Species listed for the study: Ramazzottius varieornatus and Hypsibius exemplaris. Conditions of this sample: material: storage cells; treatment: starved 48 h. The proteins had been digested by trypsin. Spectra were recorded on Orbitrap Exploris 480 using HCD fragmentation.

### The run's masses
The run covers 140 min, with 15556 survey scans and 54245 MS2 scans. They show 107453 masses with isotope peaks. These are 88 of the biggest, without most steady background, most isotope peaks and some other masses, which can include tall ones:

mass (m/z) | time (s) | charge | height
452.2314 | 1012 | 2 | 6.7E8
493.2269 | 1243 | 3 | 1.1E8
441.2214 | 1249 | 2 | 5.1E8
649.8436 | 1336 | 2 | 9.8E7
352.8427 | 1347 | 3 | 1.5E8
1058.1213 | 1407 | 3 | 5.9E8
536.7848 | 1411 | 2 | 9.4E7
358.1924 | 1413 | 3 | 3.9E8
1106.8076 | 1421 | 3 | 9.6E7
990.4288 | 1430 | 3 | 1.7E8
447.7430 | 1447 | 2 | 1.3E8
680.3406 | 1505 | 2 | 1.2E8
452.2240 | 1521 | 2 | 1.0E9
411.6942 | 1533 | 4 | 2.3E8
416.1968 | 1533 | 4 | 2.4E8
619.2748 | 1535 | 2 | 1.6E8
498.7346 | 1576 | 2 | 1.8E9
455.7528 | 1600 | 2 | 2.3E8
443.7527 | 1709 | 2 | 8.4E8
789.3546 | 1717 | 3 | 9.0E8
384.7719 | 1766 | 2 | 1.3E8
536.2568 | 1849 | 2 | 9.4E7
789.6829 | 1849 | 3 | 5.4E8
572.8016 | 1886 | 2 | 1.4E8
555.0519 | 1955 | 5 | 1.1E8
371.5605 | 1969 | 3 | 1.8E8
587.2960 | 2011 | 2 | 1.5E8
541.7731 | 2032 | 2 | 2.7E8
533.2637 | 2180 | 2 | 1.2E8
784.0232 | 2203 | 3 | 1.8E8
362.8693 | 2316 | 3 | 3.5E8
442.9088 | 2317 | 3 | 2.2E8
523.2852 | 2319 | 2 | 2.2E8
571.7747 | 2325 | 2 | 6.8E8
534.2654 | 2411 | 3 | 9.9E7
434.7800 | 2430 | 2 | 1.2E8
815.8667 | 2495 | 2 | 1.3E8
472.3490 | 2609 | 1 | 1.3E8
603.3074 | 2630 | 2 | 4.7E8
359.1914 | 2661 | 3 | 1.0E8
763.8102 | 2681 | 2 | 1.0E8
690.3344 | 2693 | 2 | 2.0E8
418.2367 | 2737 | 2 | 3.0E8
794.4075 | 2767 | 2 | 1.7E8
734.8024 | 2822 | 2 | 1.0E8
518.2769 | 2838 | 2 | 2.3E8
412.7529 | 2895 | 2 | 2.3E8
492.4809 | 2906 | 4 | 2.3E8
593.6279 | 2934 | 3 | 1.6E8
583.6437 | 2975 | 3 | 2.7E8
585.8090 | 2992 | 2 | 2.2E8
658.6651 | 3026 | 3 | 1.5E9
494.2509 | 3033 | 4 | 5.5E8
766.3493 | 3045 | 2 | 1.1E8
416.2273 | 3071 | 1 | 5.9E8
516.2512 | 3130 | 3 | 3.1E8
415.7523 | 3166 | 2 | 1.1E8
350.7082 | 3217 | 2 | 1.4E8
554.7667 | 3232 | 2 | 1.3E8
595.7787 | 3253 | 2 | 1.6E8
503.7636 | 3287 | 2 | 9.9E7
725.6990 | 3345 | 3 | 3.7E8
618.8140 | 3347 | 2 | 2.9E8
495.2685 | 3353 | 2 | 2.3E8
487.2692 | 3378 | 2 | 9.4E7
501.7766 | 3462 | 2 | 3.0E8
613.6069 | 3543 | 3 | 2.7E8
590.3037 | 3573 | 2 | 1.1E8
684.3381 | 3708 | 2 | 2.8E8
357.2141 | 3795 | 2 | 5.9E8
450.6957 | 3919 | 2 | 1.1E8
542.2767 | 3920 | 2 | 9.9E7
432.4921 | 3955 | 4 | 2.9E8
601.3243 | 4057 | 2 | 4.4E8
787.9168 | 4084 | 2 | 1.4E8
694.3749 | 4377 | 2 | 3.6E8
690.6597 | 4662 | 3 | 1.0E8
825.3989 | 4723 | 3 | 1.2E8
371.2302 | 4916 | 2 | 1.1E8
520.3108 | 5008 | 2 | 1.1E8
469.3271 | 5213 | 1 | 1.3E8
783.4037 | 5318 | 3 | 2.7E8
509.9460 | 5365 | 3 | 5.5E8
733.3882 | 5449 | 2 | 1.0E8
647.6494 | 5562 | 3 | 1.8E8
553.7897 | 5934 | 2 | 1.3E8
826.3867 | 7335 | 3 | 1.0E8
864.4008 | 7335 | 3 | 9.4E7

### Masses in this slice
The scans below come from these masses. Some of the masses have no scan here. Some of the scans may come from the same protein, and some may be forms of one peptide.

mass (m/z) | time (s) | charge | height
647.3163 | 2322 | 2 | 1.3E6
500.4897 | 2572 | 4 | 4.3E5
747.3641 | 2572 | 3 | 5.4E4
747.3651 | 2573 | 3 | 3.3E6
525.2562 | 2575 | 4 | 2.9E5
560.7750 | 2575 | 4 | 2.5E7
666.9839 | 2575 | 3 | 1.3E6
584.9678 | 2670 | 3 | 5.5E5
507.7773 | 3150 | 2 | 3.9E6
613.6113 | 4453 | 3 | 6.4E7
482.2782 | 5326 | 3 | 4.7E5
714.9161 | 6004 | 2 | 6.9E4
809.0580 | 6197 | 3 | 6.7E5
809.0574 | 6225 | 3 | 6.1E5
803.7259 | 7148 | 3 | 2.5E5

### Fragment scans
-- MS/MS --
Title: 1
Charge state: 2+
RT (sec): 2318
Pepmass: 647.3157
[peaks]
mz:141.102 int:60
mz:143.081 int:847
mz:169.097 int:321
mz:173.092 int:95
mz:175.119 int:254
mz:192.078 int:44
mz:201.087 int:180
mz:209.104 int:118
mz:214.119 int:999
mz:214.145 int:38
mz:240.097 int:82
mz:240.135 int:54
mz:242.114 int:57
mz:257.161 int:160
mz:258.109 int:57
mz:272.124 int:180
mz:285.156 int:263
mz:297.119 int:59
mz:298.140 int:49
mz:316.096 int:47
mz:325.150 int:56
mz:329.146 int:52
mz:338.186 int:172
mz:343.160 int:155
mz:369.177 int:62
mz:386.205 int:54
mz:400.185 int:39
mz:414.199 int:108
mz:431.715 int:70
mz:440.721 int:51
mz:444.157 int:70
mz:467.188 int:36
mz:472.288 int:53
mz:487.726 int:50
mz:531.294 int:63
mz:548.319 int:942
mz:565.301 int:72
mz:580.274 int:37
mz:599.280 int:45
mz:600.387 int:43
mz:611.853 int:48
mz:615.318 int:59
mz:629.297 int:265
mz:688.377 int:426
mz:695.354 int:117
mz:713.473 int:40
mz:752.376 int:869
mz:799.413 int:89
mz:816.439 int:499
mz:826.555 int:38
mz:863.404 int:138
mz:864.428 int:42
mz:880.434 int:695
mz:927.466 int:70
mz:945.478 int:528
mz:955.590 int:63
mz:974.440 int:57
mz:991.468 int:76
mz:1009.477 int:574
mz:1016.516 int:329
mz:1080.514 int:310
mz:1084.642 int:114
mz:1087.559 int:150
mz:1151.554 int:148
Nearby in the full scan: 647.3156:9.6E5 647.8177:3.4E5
Putative peptide: AAAAEQGM(ox)PLYR [secure, 99%]
Fragment matches: b2+ at 143.081 | int(AE-CO) at 173.092 | y1+ at 175.119 | int(AE) at 201.087 | b3+ at 214.119 | int(EQ-H2O) at 240.097 | a4+ at 257.161 | int(EQ) at 258.109 | int(AAE) at 272.124 | b4+ at 285.156 | int(AEQ) at 329.146 | y2+ at 338.186 | int(AAAE) at 343.160 | a5+ at 386.205 | int(AAEQ) at 400.185 | b5+ at 414.199 | y7++ at 440.721 | y4-NH3+ at 531.294 | y4+ at 548.319 | b7+ at 599.280 | parent-CH4SO++ at 615.318 | y6-CH4SO+ at 688.377 | y5+ at 695.354 | y6+ at 752.376 | y7-CH4SO+ at 816.439 | y7-NH3+ at 863.404 | y7+ at 880.434 | y8-CH4SO+ at 945.478 | y8-H2O+ at 991.468 | y8+ at 1009.477 | y9-CH4SO+ at 1016.516 | y9+ at 1080.514 | y10-CH4SO+ at 1087.559 | y10+ at 1151.554

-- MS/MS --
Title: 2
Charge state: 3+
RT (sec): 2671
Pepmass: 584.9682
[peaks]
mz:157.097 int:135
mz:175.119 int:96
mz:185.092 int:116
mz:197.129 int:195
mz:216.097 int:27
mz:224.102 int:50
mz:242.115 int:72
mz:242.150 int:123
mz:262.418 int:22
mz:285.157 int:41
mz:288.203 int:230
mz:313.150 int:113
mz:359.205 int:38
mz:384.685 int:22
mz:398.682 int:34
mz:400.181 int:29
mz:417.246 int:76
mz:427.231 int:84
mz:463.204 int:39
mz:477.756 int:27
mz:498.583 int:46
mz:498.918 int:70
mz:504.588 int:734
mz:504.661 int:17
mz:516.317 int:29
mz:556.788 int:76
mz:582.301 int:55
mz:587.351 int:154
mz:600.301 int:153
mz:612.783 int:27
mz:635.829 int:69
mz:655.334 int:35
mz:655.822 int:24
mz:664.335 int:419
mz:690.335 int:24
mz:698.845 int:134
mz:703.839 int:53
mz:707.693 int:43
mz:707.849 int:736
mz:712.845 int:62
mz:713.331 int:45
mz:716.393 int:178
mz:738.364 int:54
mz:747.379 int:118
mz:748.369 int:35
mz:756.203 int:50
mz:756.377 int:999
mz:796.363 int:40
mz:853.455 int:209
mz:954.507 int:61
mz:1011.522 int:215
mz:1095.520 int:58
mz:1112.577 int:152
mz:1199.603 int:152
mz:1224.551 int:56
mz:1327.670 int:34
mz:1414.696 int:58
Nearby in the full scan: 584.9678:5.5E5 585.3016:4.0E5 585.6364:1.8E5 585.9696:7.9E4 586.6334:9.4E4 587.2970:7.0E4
Putative peptide: AAVPSGASTGTHEAVELR [secure, 99%]
Fragment matches: int(PS-CO) at 157.097 | y1+ at 175.119 | int(PS) at 185.092 | int(VP) at 197.129 | int(SGA) at 216.097 | int(PSG-H2O) at 224.102 | int(PSG) at 242.115 | b3+ at 242.150 | y2+ at 288.203 | int(PSGA) at 313.150 | int(PSGAS) at 400.181 | y3+ at 417.246 | y7++ at 427.231 | y8++ at 477.756 | y15+++ at 504.588 | y4+ at 516.317 | y10++ at 556.788 | y5+ at 587.351 | y11++ at 600.301 | y12++ at 635.829 | y13-H2O++ at 655.334 | y13-NH3++ at 655.822 | y13++ at 664.335 | y14-H2O++ at 698.845 | y14++ at 707.849 | y6+ at 716.393 | y15-H2O++ at 747.379 | y15++ at 756.377 | y7+ at 853.455 | y8+ at 954.507 | y9+ at 1011.522 | y10+ at 1112.577 | y11+ at 1199.603 | y13+ at 1327.670 | y14+ at 1414.696

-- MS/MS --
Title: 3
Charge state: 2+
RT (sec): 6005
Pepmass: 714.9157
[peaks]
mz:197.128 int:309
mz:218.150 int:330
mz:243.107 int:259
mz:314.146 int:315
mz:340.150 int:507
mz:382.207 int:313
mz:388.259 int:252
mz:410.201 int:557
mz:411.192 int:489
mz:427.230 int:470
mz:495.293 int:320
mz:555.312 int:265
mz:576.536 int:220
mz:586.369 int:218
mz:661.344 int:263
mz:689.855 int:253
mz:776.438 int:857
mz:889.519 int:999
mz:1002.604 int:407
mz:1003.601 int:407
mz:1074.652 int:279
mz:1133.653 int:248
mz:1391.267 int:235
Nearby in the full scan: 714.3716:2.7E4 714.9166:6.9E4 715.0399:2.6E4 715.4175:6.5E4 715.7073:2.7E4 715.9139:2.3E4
Putative peptide: LGANAILGISMAVAK [probable, 90%]
Fragment matches: y2+ at 218.150 | int(GAN) at 243.107 | int(GANA) at 314.146 | y4+ at 388.259 | b5-NH3+ at 410.201 | b5+ at 427.230 | y8+ at 776.438 | y9+ at 889.519 | y10+ at 1002.604 | y10+ M+1 at 1003.601

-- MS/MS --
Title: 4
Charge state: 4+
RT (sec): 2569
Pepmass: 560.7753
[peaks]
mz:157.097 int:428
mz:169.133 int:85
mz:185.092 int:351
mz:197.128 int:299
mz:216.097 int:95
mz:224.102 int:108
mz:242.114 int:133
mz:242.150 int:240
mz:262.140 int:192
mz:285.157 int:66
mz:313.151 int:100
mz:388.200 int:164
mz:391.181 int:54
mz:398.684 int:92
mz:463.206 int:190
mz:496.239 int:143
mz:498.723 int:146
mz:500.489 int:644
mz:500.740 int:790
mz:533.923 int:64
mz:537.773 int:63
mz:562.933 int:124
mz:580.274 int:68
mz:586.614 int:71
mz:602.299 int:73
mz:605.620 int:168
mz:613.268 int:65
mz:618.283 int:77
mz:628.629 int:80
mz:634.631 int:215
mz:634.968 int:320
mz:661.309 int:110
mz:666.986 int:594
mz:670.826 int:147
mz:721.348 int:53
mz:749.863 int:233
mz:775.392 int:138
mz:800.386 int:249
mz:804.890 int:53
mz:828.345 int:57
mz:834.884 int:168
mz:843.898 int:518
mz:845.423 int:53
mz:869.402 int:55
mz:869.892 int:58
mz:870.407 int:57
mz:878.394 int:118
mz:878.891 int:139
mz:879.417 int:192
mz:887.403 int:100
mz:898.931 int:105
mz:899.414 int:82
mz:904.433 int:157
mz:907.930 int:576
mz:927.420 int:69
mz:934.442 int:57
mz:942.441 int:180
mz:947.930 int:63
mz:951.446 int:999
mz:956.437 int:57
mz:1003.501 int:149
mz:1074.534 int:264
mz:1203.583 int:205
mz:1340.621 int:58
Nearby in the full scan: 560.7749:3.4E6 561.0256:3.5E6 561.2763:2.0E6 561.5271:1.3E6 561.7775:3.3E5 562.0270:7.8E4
Compared with scan 2, this peptide measures about 487.19 Da heavier. Recurring here: scan 2's b3+. Moved by the same mass: scan 2's y2+ to 775.392 (y6+ here), y3+ to 904.433 (y7+ here), y4+ to 1003.501 (y8+ here), y5+ to 1074.534 (y9+ here), y6+ to 1203.583 (y10+ here).
Putative peptide: AAVPSGASTGTHEAVELRDEDK [secure, 99%]
Fragment matches: int(PS-CO) at 157.097 | int(VP-CO) at 169.133 | int(PS) at 185.092 | int(VP) at 197.128 | int(SGA) at 216.097 | int(PSG-H2O) at 224.102 | int(PSG) at 242.114 | b3+ at 242.150 | y2+ at 262.140 | int(PSGA) at 313.151 | y6++ at 388.200 | y3+ at 391.181 | y19++++ at 500.489 | y19++++ M+1 at 500.740 | y14+++ at 533.923 | y9++ at 537.773 | y15+++ at 562.933 | y16+++ at 586.614 | y10++ at 602.299 | y17+++ at 605.620 | y18+++ at 634.631 | y18+++ M+1 at 634.968 | y19+++ at 666.986 | y11++ at 670.826 | y12++ at 721.348 | y13++ at 749.863 | y6+ at 775.392 | y14++ at 800.386 | y15-H2O++ at 834.884 | y15++ at 843.898 | y16-H2O++ at 870.407 | y16++ at 879.417 | y7-NH3+ at 887.403 | y17-H2O++ at 898.931 | y17-NH3++ at 899.414 | y7+ at 904.433 | y17++ at 907.930 | y18-H2O++ at 942.441 | y18++ at 951.446 | y8+ at 1003.501 | y9+ at 1074.534 | y10+ at 1203.583

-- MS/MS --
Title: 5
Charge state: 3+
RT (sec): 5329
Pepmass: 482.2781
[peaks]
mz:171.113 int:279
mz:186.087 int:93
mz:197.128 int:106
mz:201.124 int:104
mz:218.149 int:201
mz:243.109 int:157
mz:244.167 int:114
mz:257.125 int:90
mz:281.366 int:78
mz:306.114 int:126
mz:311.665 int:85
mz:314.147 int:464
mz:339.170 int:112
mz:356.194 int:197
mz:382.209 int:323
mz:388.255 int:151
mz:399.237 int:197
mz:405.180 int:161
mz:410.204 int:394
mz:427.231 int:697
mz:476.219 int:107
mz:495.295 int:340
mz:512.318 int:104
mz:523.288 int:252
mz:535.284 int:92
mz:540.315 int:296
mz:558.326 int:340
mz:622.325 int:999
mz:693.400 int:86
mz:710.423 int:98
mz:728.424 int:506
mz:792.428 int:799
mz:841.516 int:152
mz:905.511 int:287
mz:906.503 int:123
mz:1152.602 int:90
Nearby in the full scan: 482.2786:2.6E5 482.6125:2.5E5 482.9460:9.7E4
Compared with scan 3, the neutral mass is about 16.00 Da heavier. Shared peaks include that scan's b5+, y2+ and y4+. Moved by the same mass: that scan's y8+ to 792.428, y9+ to 905.511.
Putative peptide: LGANAILGISM(ox)AVAK [secure, 99%]
Fragment matches: b2+ at 171.113 | int(AN) at 186.087 | y2-NH3+ at 201.124 | y2+ at 218.149 | int(GAN) at 243.109 | int(ANA) at 257.125 | int(SM(ox)A) at 306.114 | y6++ at 311.665 | int(GANA) at 314.147 | b4-NH3+ at 339.170 | b4+ at 356.194 | y4+ at 388.255 | a5+ at 399.237 | int(GISM(ox)) at 405.180 | b5-NH3+ at 410.204 | b5+ at 427.231 | a6+ at 512.318 | b6-NH3+ at 523.288 | y5+ at 535.284 | b6+ at 540.315 | y6-CH4SO+ at 558.326 | y6+ at 622.325 | b8-NH3+ at 693.400 | b8+ at 710.423 | y8+ at 792.428 | y9-CH4SO+ at 841.516 | y9+ at 905.511

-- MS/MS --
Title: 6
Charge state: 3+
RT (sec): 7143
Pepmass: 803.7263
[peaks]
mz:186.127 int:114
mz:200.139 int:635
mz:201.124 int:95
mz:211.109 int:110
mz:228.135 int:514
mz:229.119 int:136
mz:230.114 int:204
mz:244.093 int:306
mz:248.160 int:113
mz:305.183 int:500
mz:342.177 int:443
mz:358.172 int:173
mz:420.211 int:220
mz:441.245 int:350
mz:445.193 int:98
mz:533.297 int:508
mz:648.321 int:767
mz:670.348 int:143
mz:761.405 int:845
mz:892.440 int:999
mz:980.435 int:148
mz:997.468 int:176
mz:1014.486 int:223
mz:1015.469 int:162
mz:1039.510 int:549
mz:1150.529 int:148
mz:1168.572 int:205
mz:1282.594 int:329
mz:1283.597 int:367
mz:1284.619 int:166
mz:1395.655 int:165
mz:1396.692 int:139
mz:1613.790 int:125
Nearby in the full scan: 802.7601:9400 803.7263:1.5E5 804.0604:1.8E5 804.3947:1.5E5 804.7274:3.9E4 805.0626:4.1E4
Putative peptide: NLNVTQQSEIDQFMIDLDGTK [secure, 99%]
Fragment matches: a2+ at 200.139 | int(VT) at 201.124 | b2-NH3+ at 211.109 | b2+ at 228.135 | int(ID) at 229.119 | int(TQ) at 230.114 | int(DQ) at 244.093 | y2+ at 248.160 | y3+ at 305.183 | b3+ at 342.177 | int(TQQ) at 358.172 | y4+ at 420.211 | b4+ at 441.245 | int(SEID) at 445.193 | y5+ at 533.297 | y6+ at 648.321 | b6+ at 670.348 | y7+ at 761.405 | y8+ at 892.440 | b9-NH3+ at 997.468 | b9+ at 1014.486 | y9+ at 1039.510 | y10-NH3+ at 1150.529 | y11+ at 1282.594 | y11+ M+1 at 1283.597

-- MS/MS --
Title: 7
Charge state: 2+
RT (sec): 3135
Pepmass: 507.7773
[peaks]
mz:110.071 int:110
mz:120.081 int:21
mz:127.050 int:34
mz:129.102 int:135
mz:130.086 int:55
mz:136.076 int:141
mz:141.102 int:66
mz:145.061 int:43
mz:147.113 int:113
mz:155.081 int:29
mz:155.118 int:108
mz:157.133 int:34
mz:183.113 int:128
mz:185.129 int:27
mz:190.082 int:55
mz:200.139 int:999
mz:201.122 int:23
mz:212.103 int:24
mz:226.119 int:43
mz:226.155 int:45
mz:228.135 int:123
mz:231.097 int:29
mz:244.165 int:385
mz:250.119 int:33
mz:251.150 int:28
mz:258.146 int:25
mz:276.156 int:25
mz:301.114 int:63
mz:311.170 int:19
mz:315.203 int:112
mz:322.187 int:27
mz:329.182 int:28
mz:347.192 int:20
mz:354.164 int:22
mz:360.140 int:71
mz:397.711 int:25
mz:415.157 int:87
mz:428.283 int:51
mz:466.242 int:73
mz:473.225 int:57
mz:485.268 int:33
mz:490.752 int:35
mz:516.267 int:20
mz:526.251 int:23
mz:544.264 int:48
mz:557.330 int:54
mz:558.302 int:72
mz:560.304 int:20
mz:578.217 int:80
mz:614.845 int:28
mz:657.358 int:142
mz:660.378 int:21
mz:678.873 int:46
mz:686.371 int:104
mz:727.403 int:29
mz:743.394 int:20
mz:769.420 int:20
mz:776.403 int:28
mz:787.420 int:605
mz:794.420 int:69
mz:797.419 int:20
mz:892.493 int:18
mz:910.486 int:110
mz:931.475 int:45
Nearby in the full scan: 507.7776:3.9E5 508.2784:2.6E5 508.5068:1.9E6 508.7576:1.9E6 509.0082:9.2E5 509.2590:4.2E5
Putative peptide: NITEELAPK [secure, 99%]
Fragment matches: y1-H2O+ at 129.102 | y1-NH3+ at 130.086 | y1+ at 147.113 | int(LA-CO) at 157.133 | int(LA) at 185.129 | a2+ at 200.139 | y2-H2O+ at 226.155 | b2+ at 228.135 | int(TE) at 231.097 | y2+ at 244.165 | b3-H2O+ at 311.170 | y3+ at 315.203 | b3+ at 329.182 | int(TEE) at 360.140 | y4+ at 428.283 | int(ITEE) at 473.225 | y5+ at 557.330 | y6+ at 686.371 | y7+ at 787.420

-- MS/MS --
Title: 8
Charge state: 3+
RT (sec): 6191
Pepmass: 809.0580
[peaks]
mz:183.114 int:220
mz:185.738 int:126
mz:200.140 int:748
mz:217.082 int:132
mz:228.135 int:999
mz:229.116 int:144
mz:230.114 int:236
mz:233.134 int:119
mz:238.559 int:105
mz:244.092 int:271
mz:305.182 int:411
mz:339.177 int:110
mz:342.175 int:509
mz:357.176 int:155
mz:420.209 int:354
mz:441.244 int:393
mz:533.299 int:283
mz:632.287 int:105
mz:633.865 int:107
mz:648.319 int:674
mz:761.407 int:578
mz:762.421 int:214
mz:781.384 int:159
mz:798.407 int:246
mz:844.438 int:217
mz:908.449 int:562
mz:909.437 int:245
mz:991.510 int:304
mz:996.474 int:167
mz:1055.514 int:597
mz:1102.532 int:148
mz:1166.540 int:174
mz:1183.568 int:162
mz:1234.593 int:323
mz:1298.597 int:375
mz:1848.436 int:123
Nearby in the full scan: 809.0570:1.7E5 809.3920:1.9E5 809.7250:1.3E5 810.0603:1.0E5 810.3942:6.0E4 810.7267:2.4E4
Against scan 6, this peptide measures about 16.00 Da heavier. Shared peaks include that scan's b2+, b3+, b4+, y3+, y4+, y5+, y6+ and y7+. Shifted by that mass: scan 6's y8+ to 908.449, y9+ to 1055.514, y11+ to 1298.597.
Putative peptide: NLNVTQQSEIDQFM(ox)IDLDGTK [secure, 99%]
Fragment matches: a2+ at 200.140 | int(SE) at 217.082 | b2+ at 228.135 | int(ID) at 229.116 | int(TQ) at 230.114 | int(DQ) at 244.092 | y3+ at 305.182 | b3+ at 342.175 | int(IDQ) at 357.176 | y4+ at 420.209 | b4+ at 441.244 | y5+ at 533.299 | y6+ at 648.319 | y7+ at 761.407 | b7-NH3+ at 781.384 | b7+ at 798.407 | y8-CH4SO+ at 844.438 | y8+ at 908.449 | y9-CH4SO+ at 991.510 | b9-H2O+ at 996.474 | y9+ at 1055.514 | y10-NH3+ at 1166.540 | y10+ at 1183.568 | y11-CH4SO+ at 1234.593 | y11+ at 1298.597

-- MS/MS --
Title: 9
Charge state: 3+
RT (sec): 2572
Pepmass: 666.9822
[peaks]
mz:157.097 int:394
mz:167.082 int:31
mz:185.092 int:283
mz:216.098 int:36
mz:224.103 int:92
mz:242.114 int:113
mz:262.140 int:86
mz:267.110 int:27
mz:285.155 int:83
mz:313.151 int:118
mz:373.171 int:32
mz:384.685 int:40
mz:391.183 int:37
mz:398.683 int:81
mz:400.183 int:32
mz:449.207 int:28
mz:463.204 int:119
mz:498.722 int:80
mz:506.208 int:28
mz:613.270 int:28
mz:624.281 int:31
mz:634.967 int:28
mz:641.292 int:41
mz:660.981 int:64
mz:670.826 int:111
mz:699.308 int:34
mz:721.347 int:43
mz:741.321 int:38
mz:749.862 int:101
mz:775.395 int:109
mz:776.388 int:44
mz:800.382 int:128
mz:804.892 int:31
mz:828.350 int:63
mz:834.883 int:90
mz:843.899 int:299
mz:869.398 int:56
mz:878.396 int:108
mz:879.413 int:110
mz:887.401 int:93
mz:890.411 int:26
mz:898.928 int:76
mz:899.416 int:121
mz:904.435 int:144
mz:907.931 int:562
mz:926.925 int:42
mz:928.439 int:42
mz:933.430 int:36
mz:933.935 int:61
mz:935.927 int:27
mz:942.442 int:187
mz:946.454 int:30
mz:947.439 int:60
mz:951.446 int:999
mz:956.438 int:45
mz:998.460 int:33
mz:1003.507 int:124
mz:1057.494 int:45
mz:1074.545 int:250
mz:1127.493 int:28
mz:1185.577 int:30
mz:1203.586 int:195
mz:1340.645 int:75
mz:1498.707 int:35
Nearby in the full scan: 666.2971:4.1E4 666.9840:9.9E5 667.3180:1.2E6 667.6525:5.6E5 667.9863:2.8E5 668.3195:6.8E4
Against scan 4, this peptide measures about 241.15 Da lighter. The two peak together, so the shorter may have broken off the longer in the ion source. The peaks in common include scan 4's y11++, y12++, y13++, y14++, y15++, y16++, y17++ and y18++.
Putative peptide: PSGASTGTHEAVELRDEDK [secure, 99%]
Fragment matches: a2+ at 157.097 | b2-H2O+ at 167.082 | b2+ at 185.092 | int(SGA) at 216.098 | b3-H2O+ at 224.103 | b3+ at 242.114 | y2+ at 262.140 | int(HE) at 267.110 | a4+ at 285.155 | b4+ at 313.151 | y3-H2O+ at 373.171 | y3+ at 391.183 | b9++ at 398.683 | b5+ at 400.183 | b10++ at 463.204 | b11++ at 498.722 | y4+ at 506.208 | b8-H2O+ at 641.292 | parent-H2O+++ at 660.981 | y11++ at 670.826 | y12++ at 721.347 | y13++ at 749.862 | y6+ at 775.395 | y14++ at 800.382 | b16++ at 804.892 | y15++ at 843.899 | b17++ at 869.398 | y16++ at 879.413 | y17-H2O++ at 898.928 | y17-NH3++ at 899.416 | y7+ at 904.435 | y17++ at 907.931 | b18++ at 926.925 | y18-H2O++ at 942.442 | y18++ at 951.446 | y8+ at 1003.507 | y9+ at 1074.545 | y10-H2O+ at 1185.577 | y10+ at 1203.586 | y11+ at 1340.645 | y13+ at 1498.707

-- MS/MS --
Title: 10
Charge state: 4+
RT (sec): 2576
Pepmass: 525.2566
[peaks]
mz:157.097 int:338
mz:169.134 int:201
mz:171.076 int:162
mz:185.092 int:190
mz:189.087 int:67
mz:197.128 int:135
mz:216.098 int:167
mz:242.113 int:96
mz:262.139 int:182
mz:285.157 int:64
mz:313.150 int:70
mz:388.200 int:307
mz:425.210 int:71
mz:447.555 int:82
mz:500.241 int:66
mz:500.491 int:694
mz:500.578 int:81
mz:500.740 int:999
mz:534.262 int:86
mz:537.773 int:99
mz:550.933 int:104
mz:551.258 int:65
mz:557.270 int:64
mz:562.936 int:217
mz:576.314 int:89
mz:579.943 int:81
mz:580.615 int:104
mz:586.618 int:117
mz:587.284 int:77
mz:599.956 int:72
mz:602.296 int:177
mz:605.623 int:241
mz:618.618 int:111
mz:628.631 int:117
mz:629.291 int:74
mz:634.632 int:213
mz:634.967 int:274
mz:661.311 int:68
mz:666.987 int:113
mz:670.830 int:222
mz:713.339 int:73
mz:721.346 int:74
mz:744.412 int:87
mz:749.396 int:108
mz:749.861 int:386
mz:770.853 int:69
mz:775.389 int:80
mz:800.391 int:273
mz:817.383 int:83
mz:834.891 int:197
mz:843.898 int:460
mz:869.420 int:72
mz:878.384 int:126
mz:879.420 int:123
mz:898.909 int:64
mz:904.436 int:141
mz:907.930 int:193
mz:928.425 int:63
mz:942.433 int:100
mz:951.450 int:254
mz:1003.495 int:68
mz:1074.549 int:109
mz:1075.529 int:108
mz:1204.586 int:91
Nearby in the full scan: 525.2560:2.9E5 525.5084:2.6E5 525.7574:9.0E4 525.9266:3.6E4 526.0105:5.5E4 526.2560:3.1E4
Compared with scan 9, this peptide measures about 99.07 Da heavier. The two peak together, so the shorter may have broken off the longer in the ion source. Shared peaks include scan 9's y11++, y12++, y13++, y14++, y15++, y16++, y17++ and y18++.
Putative peptide: VPSGASTGTHEAVELRDEDK [secure, 99%]
Fragment matches: int(PS-CO) at 157.097 | a2+ at 169.134 | int(ST-H2O) at 171.076 | int(PS) at 185.092 | int(ST) at 189.087 | b2+ at 197.128 | int(SGA) at 216.098 | int(PSG) at 242.113 | y2+ at 262.139 | int(PSGA) at 313.150 | y6++ at 388.200 | y11+++ at 447.555 | y13+++ at 500.241 | y19++++ at 500.491 | y13+++ M+1 at 500.578 | y19++++ M+1 at 500.740 | y9++ at 537.773 | y15+++ at 562.936 | y16+++ at 586.618 | y10++ at 602.296 | y17+++ at 605.623 | y18+++ at 634.632 | y18+++ M+1 at 634.967 | y19+++ at 666.987 | y11++ at 670.830 | y12++ at 721.346 | y13++ at 749.861 | y6+ at 775.389 | y14++ at 800.391 | y15-H2O++ at 834.891 | y15++ at 843.898 | y16++ at 879.420 | y17-H2O++ at 898.909 | y7+ at 904.436 | y17++ at 907.930 | y18-H2O++ at 942.433 | y18++ at 951.450 | y8+ at 1003.495 | y9+ at 1074.549

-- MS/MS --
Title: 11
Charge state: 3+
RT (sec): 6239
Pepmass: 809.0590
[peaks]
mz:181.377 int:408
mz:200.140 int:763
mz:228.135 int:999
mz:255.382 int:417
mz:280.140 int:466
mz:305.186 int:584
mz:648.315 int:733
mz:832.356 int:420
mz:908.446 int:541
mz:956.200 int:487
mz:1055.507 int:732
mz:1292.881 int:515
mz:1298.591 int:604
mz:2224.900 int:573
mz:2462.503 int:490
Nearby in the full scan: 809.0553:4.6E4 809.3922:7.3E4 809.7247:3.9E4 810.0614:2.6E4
Same precursor as scan 8. Shared peaks include that scan's b2+, y3+, y6+, y8+, y9+ and y11+.
Putative peptide: NLNVTQQSEIDQFM(ox)IDLDGTK [probable, 90%]
Fragment matches: a2+ at 200.140 | b2+ at 228.135 | y3+ at 305.186 | y6+ at 648.315 | y8+ at 908.446 | y9+ at 1055.507 | y11+ at 1298.591

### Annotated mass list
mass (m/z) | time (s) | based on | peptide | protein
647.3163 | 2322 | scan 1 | AAAAEQGM(ox)PLYR | Enolase (A0A1D1WAD3)
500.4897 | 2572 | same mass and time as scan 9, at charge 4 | PSGASTGTHEAVELRDEDK | Enolase (A0A1D1WAD3)
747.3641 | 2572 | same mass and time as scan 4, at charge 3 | AAVPSGASTGTHEAVELRDEDK | Enolase (A0A1D1WAD3)
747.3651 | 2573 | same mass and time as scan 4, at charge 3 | AAVPSGASTGTHEAVELRDEDK | Enolase (A0A1D1WAD3)
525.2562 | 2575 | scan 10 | VPSGASTGTHEAVELRDEDK | Enolase (A0A1D1WAD3)
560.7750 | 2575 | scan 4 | AAVPSGASTGTHEAVELRDEDK | Enolase (A0A1D1WAD3)
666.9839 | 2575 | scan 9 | PSGASTGTHEAVELRDEDK | Enolase (A0A1D1WAD3)
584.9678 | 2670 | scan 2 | AAVPSGASTGTHEAVELR | Enolase (A0A1D1WAD3)
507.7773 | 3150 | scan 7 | NITEELAPK | Enolase (A0A1D1WAD3)
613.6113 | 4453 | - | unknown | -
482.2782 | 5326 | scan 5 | LGANAILGISM(ox)AVAK | Enolase (A0A1D1WAD3)
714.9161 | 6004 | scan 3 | LGANAILGISMAVAK | Enolase (A0A1D1WAD3)
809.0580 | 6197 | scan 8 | NLNVTQQSEIDQFM(ox)IDLDGTK | Enolase (A0A1D1WAD3)
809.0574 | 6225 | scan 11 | NLNVTQQSEIDQFM(ox)IDLDGTK | Enolase (A0A1D1WAD3)
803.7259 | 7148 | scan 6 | NLNVTQQSEIDQFMIDLDGTK | Enolase (A0A1D1WAD3)

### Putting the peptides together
- Scans 1, 2, 3, 4, 5, 6, 7, 8, 9, 10 and 11: 8 peptides of Enolase (RvY_19000-1, A0A1D1WAD3). These scans cover residues 33-54, 68-76, 81-101 and 106-132 of its 435 residues.